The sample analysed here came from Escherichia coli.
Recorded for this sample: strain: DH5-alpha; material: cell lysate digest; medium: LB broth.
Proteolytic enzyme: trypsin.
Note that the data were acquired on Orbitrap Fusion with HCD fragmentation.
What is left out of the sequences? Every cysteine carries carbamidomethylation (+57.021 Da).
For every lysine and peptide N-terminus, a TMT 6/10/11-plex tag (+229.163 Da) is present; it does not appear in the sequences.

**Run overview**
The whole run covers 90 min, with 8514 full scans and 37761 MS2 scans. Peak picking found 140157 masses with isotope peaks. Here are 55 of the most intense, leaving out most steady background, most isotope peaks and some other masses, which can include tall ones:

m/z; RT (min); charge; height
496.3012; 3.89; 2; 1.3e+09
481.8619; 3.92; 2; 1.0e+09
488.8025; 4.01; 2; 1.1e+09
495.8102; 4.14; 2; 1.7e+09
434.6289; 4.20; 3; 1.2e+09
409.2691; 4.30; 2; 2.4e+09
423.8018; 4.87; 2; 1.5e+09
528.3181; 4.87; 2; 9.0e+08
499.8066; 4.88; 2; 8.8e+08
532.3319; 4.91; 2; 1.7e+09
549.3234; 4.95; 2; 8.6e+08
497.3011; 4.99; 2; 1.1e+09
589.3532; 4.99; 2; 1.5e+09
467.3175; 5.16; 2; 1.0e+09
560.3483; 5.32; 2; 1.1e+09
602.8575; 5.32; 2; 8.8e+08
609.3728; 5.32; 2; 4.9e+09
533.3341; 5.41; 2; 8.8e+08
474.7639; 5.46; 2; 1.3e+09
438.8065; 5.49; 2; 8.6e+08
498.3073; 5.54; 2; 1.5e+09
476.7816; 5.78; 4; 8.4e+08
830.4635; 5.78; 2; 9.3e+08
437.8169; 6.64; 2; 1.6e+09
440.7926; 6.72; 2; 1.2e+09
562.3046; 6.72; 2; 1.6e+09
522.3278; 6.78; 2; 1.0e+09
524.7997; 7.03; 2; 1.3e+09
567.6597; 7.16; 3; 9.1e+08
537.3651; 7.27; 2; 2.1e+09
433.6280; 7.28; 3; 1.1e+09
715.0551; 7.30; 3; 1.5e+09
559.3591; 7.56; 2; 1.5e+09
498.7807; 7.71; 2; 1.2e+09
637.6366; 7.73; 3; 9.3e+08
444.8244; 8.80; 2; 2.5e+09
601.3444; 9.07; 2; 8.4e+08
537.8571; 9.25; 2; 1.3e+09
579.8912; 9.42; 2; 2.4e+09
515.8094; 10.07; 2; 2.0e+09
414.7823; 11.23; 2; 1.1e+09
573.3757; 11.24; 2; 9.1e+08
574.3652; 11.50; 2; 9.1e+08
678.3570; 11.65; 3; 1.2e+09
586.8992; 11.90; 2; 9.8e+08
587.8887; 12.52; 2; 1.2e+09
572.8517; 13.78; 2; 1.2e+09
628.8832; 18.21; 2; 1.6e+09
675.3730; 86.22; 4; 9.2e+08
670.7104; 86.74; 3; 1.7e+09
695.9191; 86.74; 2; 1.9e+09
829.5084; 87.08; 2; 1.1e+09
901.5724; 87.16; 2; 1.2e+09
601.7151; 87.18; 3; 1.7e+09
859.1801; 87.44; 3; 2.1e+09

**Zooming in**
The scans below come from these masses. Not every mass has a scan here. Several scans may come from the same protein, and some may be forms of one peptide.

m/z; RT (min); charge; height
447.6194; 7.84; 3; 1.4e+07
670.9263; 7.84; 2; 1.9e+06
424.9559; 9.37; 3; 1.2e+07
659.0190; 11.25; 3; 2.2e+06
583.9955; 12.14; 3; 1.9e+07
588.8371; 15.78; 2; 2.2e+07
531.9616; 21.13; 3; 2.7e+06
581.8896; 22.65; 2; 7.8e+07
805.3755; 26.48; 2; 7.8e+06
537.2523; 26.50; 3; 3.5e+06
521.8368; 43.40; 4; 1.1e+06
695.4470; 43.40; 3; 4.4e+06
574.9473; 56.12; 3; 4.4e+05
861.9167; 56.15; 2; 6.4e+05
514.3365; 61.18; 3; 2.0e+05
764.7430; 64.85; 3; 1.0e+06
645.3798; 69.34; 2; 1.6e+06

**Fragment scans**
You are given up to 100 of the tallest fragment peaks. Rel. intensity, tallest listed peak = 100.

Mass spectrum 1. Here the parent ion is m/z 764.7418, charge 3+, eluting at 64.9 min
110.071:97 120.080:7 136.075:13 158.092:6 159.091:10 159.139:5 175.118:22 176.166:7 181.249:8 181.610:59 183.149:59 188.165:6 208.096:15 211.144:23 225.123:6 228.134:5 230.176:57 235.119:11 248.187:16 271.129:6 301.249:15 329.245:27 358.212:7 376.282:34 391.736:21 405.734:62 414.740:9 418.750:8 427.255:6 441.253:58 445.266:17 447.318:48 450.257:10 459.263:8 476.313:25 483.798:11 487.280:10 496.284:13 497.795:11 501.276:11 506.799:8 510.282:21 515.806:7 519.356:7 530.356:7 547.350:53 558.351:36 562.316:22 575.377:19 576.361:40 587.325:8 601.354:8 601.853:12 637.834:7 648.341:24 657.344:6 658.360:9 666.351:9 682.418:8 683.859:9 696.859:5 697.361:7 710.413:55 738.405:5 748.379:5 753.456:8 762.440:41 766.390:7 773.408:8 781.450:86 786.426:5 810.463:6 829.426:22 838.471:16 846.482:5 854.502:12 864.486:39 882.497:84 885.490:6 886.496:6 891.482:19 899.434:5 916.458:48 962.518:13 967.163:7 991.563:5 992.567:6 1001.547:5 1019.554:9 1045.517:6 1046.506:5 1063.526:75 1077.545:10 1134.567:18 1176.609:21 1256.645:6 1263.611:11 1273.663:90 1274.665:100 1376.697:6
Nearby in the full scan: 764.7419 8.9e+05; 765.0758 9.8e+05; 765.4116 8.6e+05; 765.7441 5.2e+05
Peak assignments:
m/z 175.118: y1+ +R
m/z 587.325: y5+
m/z 658.360: y6+ +A
m/z 829.426: y8+ +GN
m/z 916.458: y9+ +S
m/z 1063.526: y10+ +F
m/z 1176.609: y11+ +I
m/z 1273.663: y12+ +P
m/z 329.245: b1+ +V
m/z 476.313: b2+ +F
m/z 547.350: b3+ +A
m/z 710.413: b4+ +Y
m/z 781.450: b5+ +A
m/z 882.497: b6+ +T
m/z 1019.554: b7+ +H
m/z 510.282: b7++
m/z 158.092: y1-NH3+
m/z 899.434: y9-NH3+
m/z 1045.517: y10-H2O+
m/z 1046.506: y10-NH3+
m/z 1256.645: y12-NH3+
m/z 696.859: y13-H2O++
m/z 697.361: y13-NH3++
m/z 864.486: b6-H2O+
m/z 1001.547: b7-H2O+
m/z 501.276: b7-H2O++
m/z 301.249: a1+
m/z 519.356: a3+
m/z 682.418: a4+
m/z 753.456: a5+
m/z 854.502: a6+
m/z 991.563: a7+
m/z 183.149: int. PI-CO
m/z 211.144: int. PI
m/z 228.134: int. NL
m/z 235.119: int. HP
m/z 358.212: int. PIF
m/z 110.071: imm H
m/z 120.080: imm F
m/z 136.075: imm Y
m/z 992.567: a7+ M+1
m/z 1274.665: y12+ M+1
ID: VFAYATHPIFSGNAANNLR (confidence 0.99)
From: Ribose-phosphate pyrophosphokinase (prs, P0A719)

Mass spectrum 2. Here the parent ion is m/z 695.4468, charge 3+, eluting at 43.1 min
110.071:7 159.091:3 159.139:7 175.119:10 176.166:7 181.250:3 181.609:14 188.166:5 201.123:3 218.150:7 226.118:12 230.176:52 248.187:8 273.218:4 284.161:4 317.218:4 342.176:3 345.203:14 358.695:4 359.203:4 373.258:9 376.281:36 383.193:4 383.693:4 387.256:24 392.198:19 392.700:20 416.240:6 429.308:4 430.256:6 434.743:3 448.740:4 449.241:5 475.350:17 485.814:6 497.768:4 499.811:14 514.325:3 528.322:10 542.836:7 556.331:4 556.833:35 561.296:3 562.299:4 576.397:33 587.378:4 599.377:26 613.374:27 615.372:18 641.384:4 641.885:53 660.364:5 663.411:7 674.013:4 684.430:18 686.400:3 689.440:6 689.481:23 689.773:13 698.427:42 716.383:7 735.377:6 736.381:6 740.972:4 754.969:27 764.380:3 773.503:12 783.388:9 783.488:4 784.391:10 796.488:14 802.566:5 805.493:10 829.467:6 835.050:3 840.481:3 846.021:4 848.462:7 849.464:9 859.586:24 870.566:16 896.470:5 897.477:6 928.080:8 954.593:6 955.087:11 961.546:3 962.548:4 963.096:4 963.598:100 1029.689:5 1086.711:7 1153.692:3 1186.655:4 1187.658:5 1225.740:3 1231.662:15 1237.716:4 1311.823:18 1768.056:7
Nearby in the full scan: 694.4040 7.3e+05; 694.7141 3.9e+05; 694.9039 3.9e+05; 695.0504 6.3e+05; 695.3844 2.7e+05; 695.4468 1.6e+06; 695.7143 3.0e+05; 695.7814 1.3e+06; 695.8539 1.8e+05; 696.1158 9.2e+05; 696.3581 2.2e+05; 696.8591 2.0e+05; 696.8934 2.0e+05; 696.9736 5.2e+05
Peak assignments:
m/z 376.281: y1+ +K
m/z 475.350: y2+ +V
m/z 576.397: y3+ +T
m/z 689.481: y4+ +L
m/z 802.566: y5+ +L
m/z 859.586: y6+ +G
m/z 1029.689: y8+ +GI
m/z 1086.711: y9+ +G
m/z 1311.823: y11+ +PQ
m/z 835.050: y12++ +K
m/z 870.566: y13++ +A
m/z 345.203: b1+ +D
m/z 416.240: b2+ +A
m/z 773.503: b3+ +K
m/z 387.256: b3++
m/z 499.811: b5++ +PQ
m/z 528.322: b6++ +G
m/z 556.833: b7++ +G
m/z 1225.740: b8+ +I
m/z 613.374: b8++
m/z 641.885: b9++ +G
m/z 698.427: b10++ +L
m/z 754.969: b11++ +L
m/z 805.493: b12++ +T
m/z 599.377: y10-NH3++
m/z 796.488: b12-H2O++
m/z 846.021: b13-H2O++
m/z 689.440: precursor-H2O+++
m/z 689.773: precursor-NH3+++
m/z 201.123: int. TV
m/z 226.118: int. PQ
m/z 429.308: int. AK
ID: DAKPQGGIGLLTVK (confidence 0.99)
From: Bifunctional protein GlmU (glmU, P0ACC8)

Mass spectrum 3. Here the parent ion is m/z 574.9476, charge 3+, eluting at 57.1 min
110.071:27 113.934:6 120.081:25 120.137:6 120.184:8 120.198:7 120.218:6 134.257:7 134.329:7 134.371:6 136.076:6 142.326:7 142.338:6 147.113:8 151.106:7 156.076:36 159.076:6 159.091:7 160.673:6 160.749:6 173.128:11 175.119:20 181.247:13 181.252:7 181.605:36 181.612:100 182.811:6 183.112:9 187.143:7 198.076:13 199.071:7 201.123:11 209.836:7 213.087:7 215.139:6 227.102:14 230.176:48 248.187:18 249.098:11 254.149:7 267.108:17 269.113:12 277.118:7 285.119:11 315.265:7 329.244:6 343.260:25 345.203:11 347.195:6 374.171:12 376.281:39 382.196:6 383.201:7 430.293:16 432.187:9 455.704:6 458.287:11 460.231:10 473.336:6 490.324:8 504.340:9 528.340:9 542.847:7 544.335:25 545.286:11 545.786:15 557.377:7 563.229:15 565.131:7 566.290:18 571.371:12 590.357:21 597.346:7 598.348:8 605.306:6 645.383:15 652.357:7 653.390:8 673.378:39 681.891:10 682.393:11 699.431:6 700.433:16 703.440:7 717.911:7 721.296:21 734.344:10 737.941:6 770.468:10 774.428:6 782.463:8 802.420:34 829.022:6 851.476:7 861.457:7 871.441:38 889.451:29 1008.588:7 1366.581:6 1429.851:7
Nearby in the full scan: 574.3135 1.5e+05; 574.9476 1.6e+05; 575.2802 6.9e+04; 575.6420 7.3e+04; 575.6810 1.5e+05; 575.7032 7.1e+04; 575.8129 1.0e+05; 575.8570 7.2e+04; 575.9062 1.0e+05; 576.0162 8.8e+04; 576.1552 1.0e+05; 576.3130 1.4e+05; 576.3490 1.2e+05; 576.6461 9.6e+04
Peak assignments:
m/z 156.076: y1+ +H
m/z 285.119: y2+ +E
m/z 432.187: y3+ +F
m/z 563.229: y4+ +M
m/z 721.296: y6+ +SA
m/z 343.260: b1+ +I
m/z 430.293: b2+ +S
m/z 544.335: b3+ +N
m/z 673.378: b4+ +E
m/z 802.420: b5+ +E
m/z 889.451: b6+ +S
m/z 267.108: y2-H2O+
m/z 871.441: b6-H2O+
m/z 315.265: a1+
m/z 645.383: a4+
m/z 774.428: a5+
m/z 861.457: a6+
m/z 110.071: imm H
m/z 120.081: imm F
ID: ISNEESISAMFEH (confidence 0.99)
From: Ribose-phosphate pyrophosphokinase (prs, P0A719)

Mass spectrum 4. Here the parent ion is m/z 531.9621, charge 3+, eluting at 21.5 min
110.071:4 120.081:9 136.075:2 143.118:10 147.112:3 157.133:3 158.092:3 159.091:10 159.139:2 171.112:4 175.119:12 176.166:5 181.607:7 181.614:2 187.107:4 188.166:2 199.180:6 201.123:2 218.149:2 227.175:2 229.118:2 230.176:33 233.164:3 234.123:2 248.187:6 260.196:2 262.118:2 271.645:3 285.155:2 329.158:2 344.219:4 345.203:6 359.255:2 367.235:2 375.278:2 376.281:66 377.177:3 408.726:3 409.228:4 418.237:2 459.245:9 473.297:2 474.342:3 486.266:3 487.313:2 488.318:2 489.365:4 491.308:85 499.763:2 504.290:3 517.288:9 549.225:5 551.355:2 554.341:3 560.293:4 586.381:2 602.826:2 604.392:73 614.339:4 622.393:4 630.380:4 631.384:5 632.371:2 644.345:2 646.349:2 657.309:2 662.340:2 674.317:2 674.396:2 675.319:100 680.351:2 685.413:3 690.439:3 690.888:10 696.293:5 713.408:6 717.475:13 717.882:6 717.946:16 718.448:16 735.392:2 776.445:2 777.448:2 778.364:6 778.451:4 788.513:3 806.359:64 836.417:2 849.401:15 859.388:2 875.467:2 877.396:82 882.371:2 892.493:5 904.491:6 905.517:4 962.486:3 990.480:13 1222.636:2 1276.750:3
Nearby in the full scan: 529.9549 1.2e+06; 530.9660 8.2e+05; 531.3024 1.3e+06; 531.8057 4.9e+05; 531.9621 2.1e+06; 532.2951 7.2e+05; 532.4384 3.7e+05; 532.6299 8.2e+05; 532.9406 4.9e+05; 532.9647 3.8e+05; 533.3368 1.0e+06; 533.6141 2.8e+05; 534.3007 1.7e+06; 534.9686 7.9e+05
Peak assignments:
m/z 376.281: y1+ +K
m/z 491.308: y2+ +D
m/z 604.392: y3+ +I
m/z 717.475: y4+ +I
m/z 788.513: y5+ +A
m/z 344.219: b1+ +N
m/z 459.245: b2+ +D
m/z 560.293: b3+ +T
m/z 675.319: b4+ +D
m/z 806.359: b5+ +M
m/z 877.396: b6+ +A
m/z 990.480: b7+ +I
m/z 359.255: y1-NH3+
m/z 473.297: y2-H2O+
m/z 586.381: y3-H2O+
m/z 657.309: b4-H2O+
m/z 859.388: b6-H2O+
m/z 778.364: a5+
m/z 849.401: a6+
m/z 962.486: a7+
m/z 201.123: int. ID-CO
m/z 229.118: int. ID
ID: NDTDMAIIDK (confidence 0.99)
From: Ribose-phosphate pyrophosphokinase (prs, P0A719)

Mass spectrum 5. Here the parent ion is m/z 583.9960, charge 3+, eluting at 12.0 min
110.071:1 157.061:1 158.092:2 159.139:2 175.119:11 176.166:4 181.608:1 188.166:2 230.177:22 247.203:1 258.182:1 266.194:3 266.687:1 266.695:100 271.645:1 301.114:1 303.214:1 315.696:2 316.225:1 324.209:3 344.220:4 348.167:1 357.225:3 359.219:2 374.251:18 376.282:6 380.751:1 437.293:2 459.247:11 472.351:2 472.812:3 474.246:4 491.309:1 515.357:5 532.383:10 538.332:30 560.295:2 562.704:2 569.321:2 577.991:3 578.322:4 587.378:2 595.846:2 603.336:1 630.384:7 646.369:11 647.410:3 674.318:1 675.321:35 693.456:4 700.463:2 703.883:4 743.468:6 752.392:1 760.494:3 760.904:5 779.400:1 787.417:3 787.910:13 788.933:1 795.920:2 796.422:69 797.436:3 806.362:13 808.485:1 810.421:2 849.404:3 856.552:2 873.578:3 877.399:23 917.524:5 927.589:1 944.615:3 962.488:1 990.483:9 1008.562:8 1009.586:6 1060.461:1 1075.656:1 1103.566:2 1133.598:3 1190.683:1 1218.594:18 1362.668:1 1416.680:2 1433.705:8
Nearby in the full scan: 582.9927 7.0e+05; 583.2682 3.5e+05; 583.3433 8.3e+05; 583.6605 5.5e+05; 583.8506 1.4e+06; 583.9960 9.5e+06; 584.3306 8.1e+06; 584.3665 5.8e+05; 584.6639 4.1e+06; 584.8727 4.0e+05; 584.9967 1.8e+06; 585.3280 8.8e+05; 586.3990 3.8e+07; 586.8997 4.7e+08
Relative to scan 4, the neutral mass is about 156.10 Da heavier. The peaks in common include scan 4's b1+, b2+, b3+, b4+, b5+, b6+ and b7+. Shifted by that mass: that scan's y1+ to 532.383 (y2+ here), y2+ to 647.410 (y3+ here), y3+ to 760.494 (y4+ here), y4+ to 873.578 (y5+ here), y5+ to 944.615 (y6+ here).
Peak assignments:
m/z 175.119: y1+ +R
m/z 532.383: y2+ +K
m/z 266.695: y2++
m/z 647.410: y3+ +D
m/z 324.209: y3++
m/z 760.494: y4+ +I
m/z 380.751: y4++
m/z 873.578: y5+ +I
m/z 437.293: y5++
m/z 944.615: y6+ +A
m/z 472.812: y6++
m/z 1075.656: y7+ +M
m/z 538.332: y7++
m/z 1190.683: y8+ +D
m/z 595.846: y8++
m/z 646.369: y9++ +T
m/z 703.883: y10++ +D
m/z 344.220: b1+ +N
m/z 459.247: b2+ +D
m/z 560.295: b3+ +T
m/z 675.321: b4+ +D
m/z 806.362: b5+ +M
m/z 877.399: b6+ +A
m/z 990.483: b7+ +I
m/z 1103.566: b8+ +I
m/z 1218.594: b9+ +D
m/z 158.092: y1-NH3+
m/z 515.357: y2-NH3+
m/z 258.182: y2-NH3++
m/z 630.384: y3-NH3+
m/z 315.696: y3-NH3++
m/z 743.468: y4-NH3+
m/z 856.552: y5-NH3+
m/z 927.589: y6-NH3+
m/z 316.225: a1+
m/z 849.404: a6+
m/z 962.488: a7+
m/z 577.991: precursor-H2O+++
m/z 578.322: precursor-NH3+++
ID: NDTDMAIIDKR (confidence 0.99)
From: Ribose-phosphate pyrophosphokinase (prs, P0A719)

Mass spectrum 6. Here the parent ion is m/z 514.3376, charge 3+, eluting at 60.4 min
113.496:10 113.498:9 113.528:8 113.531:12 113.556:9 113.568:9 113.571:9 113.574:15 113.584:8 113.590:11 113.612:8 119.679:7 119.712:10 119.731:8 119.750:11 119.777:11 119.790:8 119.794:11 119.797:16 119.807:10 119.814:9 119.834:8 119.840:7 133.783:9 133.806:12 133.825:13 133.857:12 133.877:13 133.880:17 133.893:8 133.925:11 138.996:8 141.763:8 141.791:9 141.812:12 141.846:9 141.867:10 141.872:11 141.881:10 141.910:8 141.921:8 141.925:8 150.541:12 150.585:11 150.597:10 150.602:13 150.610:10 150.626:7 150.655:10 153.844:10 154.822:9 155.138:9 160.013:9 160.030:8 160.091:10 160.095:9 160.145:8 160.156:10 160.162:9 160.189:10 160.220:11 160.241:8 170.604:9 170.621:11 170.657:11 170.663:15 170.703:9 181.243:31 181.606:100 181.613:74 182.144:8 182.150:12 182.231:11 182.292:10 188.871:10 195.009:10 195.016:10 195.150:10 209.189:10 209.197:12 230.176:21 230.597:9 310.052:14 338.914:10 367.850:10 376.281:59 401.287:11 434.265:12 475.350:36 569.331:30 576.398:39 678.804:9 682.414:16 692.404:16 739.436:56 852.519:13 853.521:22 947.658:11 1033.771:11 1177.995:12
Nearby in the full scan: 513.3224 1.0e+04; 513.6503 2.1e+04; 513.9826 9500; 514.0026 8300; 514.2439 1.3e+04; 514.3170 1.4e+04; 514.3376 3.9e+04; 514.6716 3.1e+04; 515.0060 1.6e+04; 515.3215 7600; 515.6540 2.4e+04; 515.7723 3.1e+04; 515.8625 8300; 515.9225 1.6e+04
Compared with scan 2, the neutral mass is about 543.33 Da lighter. Recurring here: that scan's y1+, y2+ and y3+. Shifted by that mass: scan 2's b8+ to 682.414 (b5+ here).
Peak assignments:
m/z 376.281: y1+ +K
m/z 475.350: y2+ +V
m/z 576.398: y3+ +T
m/z 569.331: b4+
m/z 682.414: b5+ +I
m/z 739.436: b6+ +G
m/z 852.519: b7+ +L
ID: PQGGIGLLTVK (confidence 0.99)
From: Bifunctional protein GlmU (glmU, P0ACC8)

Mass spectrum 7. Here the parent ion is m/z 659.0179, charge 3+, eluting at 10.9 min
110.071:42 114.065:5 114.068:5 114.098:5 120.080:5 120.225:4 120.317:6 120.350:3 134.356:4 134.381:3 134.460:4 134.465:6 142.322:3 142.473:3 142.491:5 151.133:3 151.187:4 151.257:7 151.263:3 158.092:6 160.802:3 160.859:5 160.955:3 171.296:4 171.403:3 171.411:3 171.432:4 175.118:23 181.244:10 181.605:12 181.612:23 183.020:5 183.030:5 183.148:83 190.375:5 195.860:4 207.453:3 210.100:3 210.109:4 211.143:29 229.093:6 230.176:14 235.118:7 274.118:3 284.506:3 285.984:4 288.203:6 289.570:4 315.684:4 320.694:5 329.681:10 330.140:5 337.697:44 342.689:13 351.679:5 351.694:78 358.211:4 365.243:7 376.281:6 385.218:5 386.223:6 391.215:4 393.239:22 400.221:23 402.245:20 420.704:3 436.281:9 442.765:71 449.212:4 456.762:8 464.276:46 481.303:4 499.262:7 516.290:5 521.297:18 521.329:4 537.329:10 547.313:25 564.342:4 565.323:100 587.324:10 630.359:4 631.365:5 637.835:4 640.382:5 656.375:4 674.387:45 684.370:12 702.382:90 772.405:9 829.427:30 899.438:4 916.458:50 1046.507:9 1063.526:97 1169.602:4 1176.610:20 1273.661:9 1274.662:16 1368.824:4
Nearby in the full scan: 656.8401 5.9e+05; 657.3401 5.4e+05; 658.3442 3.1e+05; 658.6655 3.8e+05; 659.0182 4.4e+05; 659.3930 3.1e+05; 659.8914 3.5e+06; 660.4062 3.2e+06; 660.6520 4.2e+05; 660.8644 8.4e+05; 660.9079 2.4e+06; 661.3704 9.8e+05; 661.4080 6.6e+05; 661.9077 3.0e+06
Relative to scan 1, the neutral mass is about 317.17 Da lighter. Shared peaks include scan 1's y1+, y5+, y8+, y9+, y10+, y11+ and y12+. Shifted by that mass, divided by the ion's charge: that scan's b4+ to 393.239 (b1+ here), b5+ to 464.276 (b2+ here), b6+ to 565.323 (b3+ here), b7+ to 702.382 (b4+ here), b7++ to 351.694 (b4++ here).
Peak assignments:
m/z 175.118: y1+ +R
m/z 288.203: y2+ +L
m/z 402.245: y3+ +N
m/z 516.290: y4+ +N
m/z 587.324: y5+ +A
m/z 329.681: y6++ +A
m/z 772.405: y7+ +N
m/z 829.427: y8+ +G
m/z 916.458: y9+ +S
m/z 1063.526: y10+ +F
m/z 1176.610: y11+ +I
m/z 1273.661: y12+ +P
m/z 393.239: b1+ +Y
m/z 464.276: b2+ +A
m/z 565.323: b3+ +T
m/z 702.382: b4+ +H
m/z 351.694: b4++
m/z 400.221: b5++ +P
m/z 456.762: b6++ +I
m/z 158.092: y1-NH3+
m/z 385.218: y3-NH3+
m/z 499.262: y4-NH3+
m/z 899.438: y9-NH3+
m/z 1046.507: y10-NH3+
m/z 547.313: b3-H2O+
m/z 684.370: b4-H2O+
m/z 342.689: b4-H2O++
m/z 391.215: b5-H2O++
m/z 521.297: b7-H2O++
m/z 365.243: a1+
m/z 436.281: a2+
m/z 537.329: a3+
m/z 183.148: int. PI-CO
m/z 211.143: int. PI
m/z 229.093: int. NN
m/z 235.118: int. HP
m/z 330.140: int. SGNA
m/z 358.211: int. PIF
m/z 110.071: imm H
m/z 120.080: imm F
ID: YATHPIFSGNAANNLR (confidence 0.99)
From: Ribose-phosphate pyrophosphokinase (prs, P0A719)

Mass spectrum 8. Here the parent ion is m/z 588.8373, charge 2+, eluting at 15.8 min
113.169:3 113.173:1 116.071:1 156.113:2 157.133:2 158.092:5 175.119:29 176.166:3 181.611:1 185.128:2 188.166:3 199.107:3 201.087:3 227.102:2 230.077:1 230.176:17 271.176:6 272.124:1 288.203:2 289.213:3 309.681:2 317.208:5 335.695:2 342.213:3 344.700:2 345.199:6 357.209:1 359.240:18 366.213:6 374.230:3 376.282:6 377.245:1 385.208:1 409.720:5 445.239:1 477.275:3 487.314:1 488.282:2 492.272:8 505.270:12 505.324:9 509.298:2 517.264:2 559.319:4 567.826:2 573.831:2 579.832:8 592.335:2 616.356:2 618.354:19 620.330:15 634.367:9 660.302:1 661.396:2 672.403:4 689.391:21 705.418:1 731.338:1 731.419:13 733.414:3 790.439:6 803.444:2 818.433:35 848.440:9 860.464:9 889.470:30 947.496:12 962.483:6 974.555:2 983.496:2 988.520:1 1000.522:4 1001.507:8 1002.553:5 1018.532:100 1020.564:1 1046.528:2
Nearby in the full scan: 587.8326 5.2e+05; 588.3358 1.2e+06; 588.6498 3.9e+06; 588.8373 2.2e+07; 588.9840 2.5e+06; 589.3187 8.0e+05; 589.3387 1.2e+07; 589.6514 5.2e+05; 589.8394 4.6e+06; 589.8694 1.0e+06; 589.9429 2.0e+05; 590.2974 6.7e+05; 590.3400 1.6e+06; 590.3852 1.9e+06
Peak assignments:
m/z 175.119: y1+ +R
m/z 288.203: y2+ +I
m/z 359.240: y3+ +A
m/z 488.282: y4+ +E
m/z 559.319: y5+ +A
m/z 672.403: y6+ +L
m/z 803.444: y7+ +M
m/z 860.464: y8+ +G
m/z 317.208: b1+ +S
m/z 374.230: b2+ +G
m/z 505.270: b3+ +M
m/z 618.354: b4+ +L
m/z 689.391: b5+ +A
m/z 818.433: b6+ +E
m/z 889.470: b7+ +A
m/z 1002.553: b8+ +I
m/z 158.092: y1-NH3+
m/z 271.176: y2-NH3+
m/z 342.213: y3-NH3+
m/z 477.275: a3+
m/z 661.396: a5+
m/z 790.439: a6+
m/z 974.555: a8+
m/z 579.832: precursor-H2O++
m/z 157.133: int. LA-CO
m/z 185.128: int. LA
m/z 201.087: int. AE
m/z 272.124: int. AEA
m/z 385.208: int. LAEA
ID: SGMLAEAIR (confidence 0.99)
From: Ribose-phosphate pyrophosphokinase (prs, P0A719)

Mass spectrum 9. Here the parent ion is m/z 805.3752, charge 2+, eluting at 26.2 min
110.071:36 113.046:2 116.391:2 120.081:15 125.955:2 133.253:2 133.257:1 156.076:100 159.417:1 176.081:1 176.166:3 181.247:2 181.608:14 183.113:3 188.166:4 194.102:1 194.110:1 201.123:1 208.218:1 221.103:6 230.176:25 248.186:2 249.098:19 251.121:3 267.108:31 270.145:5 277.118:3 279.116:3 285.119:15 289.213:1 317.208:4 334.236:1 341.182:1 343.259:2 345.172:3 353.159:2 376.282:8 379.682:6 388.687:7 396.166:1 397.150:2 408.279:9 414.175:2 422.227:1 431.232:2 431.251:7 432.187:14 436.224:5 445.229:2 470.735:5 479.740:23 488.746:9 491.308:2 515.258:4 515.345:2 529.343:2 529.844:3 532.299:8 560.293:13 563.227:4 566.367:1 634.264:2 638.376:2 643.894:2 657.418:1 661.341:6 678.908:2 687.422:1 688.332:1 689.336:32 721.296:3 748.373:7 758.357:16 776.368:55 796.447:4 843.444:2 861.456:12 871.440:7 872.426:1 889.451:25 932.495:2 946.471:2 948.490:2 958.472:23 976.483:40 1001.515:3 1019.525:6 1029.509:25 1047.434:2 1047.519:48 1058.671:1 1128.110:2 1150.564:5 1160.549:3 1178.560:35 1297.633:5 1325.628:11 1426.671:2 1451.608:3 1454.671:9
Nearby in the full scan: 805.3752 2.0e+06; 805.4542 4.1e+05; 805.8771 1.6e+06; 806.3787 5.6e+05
Against scan 3, the neutral mass is about 113.09 Da lighter. Shared peaks include scan 3's y1+, y2+, y3+, y4+ and y6+. Moved by the same mass: scan 3's b2+ to 317.208 (b1+ here), b3+ to 431.251 (b2+ here), b4+ to 560.293 (b3+ here), b5+ to 689.336 (b4+ here), b6+ to 776.368 (b5+ here).
Peak assignments:
m/z 156.076: y1+ +H
m/z 285.119: y2+ +E
m/z 432.187: y3+ +F
m/z 563.227: y4+ +M
m/z 634.264: y5+ +A
m/z 721.296: y6+ +S
m/z 317.208: b1+ +S
m/z 431.251: b2+ +N
m/z 560.293: b3+ +E
m/z 689.336: b4+ +E
m/z 776.368: b5+ +S
m/z 889.451: b6+ +I
m/z 976.483: b7+ +S
m/z 1047.519: b8+ +A
m/z 1178.560: b9+ +M
m/z 1325.628: b10+ +F
m/z 1454.671: b11+ +E
m/z 267.108: y2-H2O+
m/z 414.175: y3-H2O+
m/z 758.357: b5-H2O+
m/z 871.440: b6-H2O+
m/z 872.426: b6-NH3+
m/z 958.472: b7-H2O+
m/z 1029.509: b8-H2O+
m/z 1160.549: b9-H2O+
m/z 289.213: a1+
m/z 532.299: a3+
m/z 661.341: a4+
m/z 748.373: a5+
m/z 861.456: a6+
m/z 948.490: a7+
m/z 1019.525: a8+
m/z 1150.564: a9+
m/z 1297.633: a10+
m/z 1426.671: a11+
m/z 183.113: int. SI-H2O
m/z 201.123: int. SI
m/z 251.121: int. MF-CO
m/z 277.118: int. FE
m/z 279.116: int. MF
m/z 110.071: imm H
m/z 120.081: imm F
ID: SNEESISAMFEH (confidence 0.99)
From: Ribose-phosphate pyrophosphokinase (prs, P0A719)

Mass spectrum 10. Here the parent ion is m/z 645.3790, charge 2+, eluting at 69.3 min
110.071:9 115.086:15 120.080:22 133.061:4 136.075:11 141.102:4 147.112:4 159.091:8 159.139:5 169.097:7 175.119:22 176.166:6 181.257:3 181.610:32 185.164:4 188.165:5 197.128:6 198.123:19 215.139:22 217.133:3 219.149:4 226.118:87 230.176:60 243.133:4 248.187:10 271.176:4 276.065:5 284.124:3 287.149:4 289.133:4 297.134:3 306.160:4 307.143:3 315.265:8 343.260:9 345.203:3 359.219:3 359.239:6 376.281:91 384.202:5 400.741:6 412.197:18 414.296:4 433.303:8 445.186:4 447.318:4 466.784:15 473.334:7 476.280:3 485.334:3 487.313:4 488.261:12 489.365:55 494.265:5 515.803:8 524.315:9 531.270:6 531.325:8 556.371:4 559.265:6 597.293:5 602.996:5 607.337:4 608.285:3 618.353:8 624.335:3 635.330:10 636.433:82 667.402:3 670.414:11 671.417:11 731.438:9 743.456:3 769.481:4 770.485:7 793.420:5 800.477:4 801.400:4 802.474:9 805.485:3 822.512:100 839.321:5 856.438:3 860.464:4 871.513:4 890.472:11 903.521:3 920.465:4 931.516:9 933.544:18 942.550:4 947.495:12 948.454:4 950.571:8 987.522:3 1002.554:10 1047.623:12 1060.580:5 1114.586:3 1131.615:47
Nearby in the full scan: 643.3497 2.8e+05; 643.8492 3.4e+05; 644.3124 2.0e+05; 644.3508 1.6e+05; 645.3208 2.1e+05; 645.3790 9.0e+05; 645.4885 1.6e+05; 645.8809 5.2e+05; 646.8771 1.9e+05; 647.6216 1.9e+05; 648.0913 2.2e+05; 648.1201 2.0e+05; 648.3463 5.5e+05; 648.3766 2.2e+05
Compared with scan 8, this peptide measures about 113.08 Da heavier. Recurring here: that scan's y1+, y3+ and y8+. Shifted by that mass: scan 8's b2+ to 487.313 (b3+ here), b3+ to 618.353 (b4+ here), b4+ to 731.438 (b5+ here), b5+ to 802.474 (b6+ here), b6+ to 931.516 (b7+ here).
Peak assignments:
m/z 175.119: y1+ +R
m/z 359.239: y3+ +AI
m/z 860.464: y8+
m/z 947.495: y9+ +S
m/z 343.260: b1+ +L
m/z 487.313: b3+ +SG
m/z 618.353: b4+ +M
m/z 731.438: b5+ +L
m/z 802.474: b6+ +A
m/z 931.516: b7+ +E
m/z 1002.554: b8+ +A
m/z 271.176: y2-NH3+
m/z 315.265: a1+
m/z 903.521: a7+
ID: LSGMLAEAIR (confidence 0.90)
From: Ribose-phosphate pyrophosphokinase (prs, P0A719)

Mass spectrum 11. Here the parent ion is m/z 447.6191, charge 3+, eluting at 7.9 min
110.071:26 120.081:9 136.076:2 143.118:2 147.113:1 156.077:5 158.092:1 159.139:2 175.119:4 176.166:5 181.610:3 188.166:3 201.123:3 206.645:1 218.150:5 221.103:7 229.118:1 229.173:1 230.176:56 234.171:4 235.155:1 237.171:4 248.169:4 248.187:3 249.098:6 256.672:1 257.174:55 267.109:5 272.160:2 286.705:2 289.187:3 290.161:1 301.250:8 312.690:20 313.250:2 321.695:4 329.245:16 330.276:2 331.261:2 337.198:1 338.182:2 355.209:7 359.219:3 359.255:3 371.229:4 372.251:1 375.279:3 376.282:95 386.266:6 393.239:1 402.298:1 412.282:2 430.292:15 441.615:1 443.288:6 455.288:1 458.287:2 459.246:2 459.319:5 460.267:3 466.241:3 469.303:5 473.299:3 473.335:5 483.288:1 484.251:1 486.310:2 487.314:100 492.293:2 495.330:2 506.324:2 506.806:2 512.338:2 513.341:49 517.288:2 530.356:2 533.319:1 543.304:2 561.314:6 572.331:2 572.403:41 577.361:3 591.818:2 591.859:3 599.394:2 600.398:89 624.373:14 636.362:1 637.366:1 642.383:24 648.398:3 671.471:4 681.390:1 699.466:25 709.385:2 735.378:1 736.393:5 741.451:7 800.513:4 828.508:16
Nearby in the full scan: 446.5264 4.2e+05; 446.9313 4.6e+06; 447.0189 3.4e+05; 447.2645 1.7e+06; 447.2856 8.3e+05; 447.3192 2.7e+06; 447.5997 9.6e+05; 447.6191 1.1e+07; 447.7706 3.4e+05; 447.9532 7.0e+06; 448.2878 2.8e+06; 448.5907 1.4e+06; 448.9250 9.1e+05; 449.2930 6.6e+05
Peak assignments:
m/z 376.282: y1+ +K
m/z 513.341: y2+ +H
m/z 257.174: y2++
m/z 642.383: y3+ +E
m/z 321.695: y3++
m/z 741.451: y4+ +V
m/z 371.229: y4++
m/z 506.806: y7++ +TGI
m/z 329.245: b1+ +V
m/z 430.292: b2+ +T
m/z 487.314: b3+ +G
m/z 600.398: b4+ +I
m/z 699.466: b5+ +V
m/z 828.508: b6+ +E
m/z 483.288: b7++ +H
m/z 359.255: y1-NH3+
m/z 495.330: y2-H2O+
m/z 624.373: y3-H2O+
m/z 312.690: y3-H2O++
m/z 412.282: b2-H2O+
m/z 469.303: b3-H2O+
m/z 301.250: a1+
m/z 402.298: a2+
m/z 459.319: a3+
m/z 572.403: a4+
m/z 671.471: a5+
m/z 800.513: a6+
m/z 441.615: precursor-H2O+++
m/z 201.123: int. VE-CO
m/z 229.118: int. VE
m/z 267.109: int. EH
m/z 110.071: imm H
ID: VTGIVEHK (confidence 0.99)
From: Bifunctional protein GlmU (glmU, P0ACC8)

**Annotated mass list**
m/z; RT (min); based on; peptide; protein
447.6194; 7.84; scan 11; VTGIVEHK; glmU
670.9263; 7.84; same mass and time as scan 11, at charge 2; VTGIVEHK; glmU
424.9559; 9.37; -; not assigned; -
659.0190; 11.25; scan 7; YATHPIFSGNAANNLR; prs
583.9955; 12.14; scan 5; NDTDMAIIDKR; prs
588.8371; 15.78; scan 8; SGMLAEAIR; prs
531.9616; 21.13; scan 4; NDTDMAIIDK; prs
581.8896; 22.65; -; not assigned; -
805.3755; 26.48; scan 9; SNEESISAMFEH; prs
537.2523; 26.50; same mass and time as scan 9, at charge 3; SNEESISAMFEH; prs
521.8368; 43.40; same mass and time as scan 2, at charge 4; DAKPQGGIGLLTVK; glmU
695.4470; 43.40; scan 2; DAKPQGGIGLLTVK; glmU
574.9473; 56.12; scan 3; ISNEESISAMFEH; prs
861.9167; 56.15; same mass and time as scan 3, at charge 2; ISNEESISAMFEH; prs
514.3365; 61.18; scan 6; PQGGIGLLTVK; glmU
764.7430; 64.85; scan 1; VFAYATHPIFSGNAANNLR; prs
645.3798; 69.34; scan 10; LSGMLAEAIR; prs

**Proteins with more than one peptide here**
- Scans 1, 3, 4, 5, 7, 8, 9 and 10: 8 peptides of Ribose-phosphate pyrophosphokinase (prs, P0A719). These scans cover residues 185-195, 244-262, 292-301 and 303-315 of its 315 residues.
- Scans 2, 6 and 11: 3 peptides of Bifunctional protein GlmU (glmU, P0ACC8). These scans cover residues 119-132 and 149-156 of its 456 residues.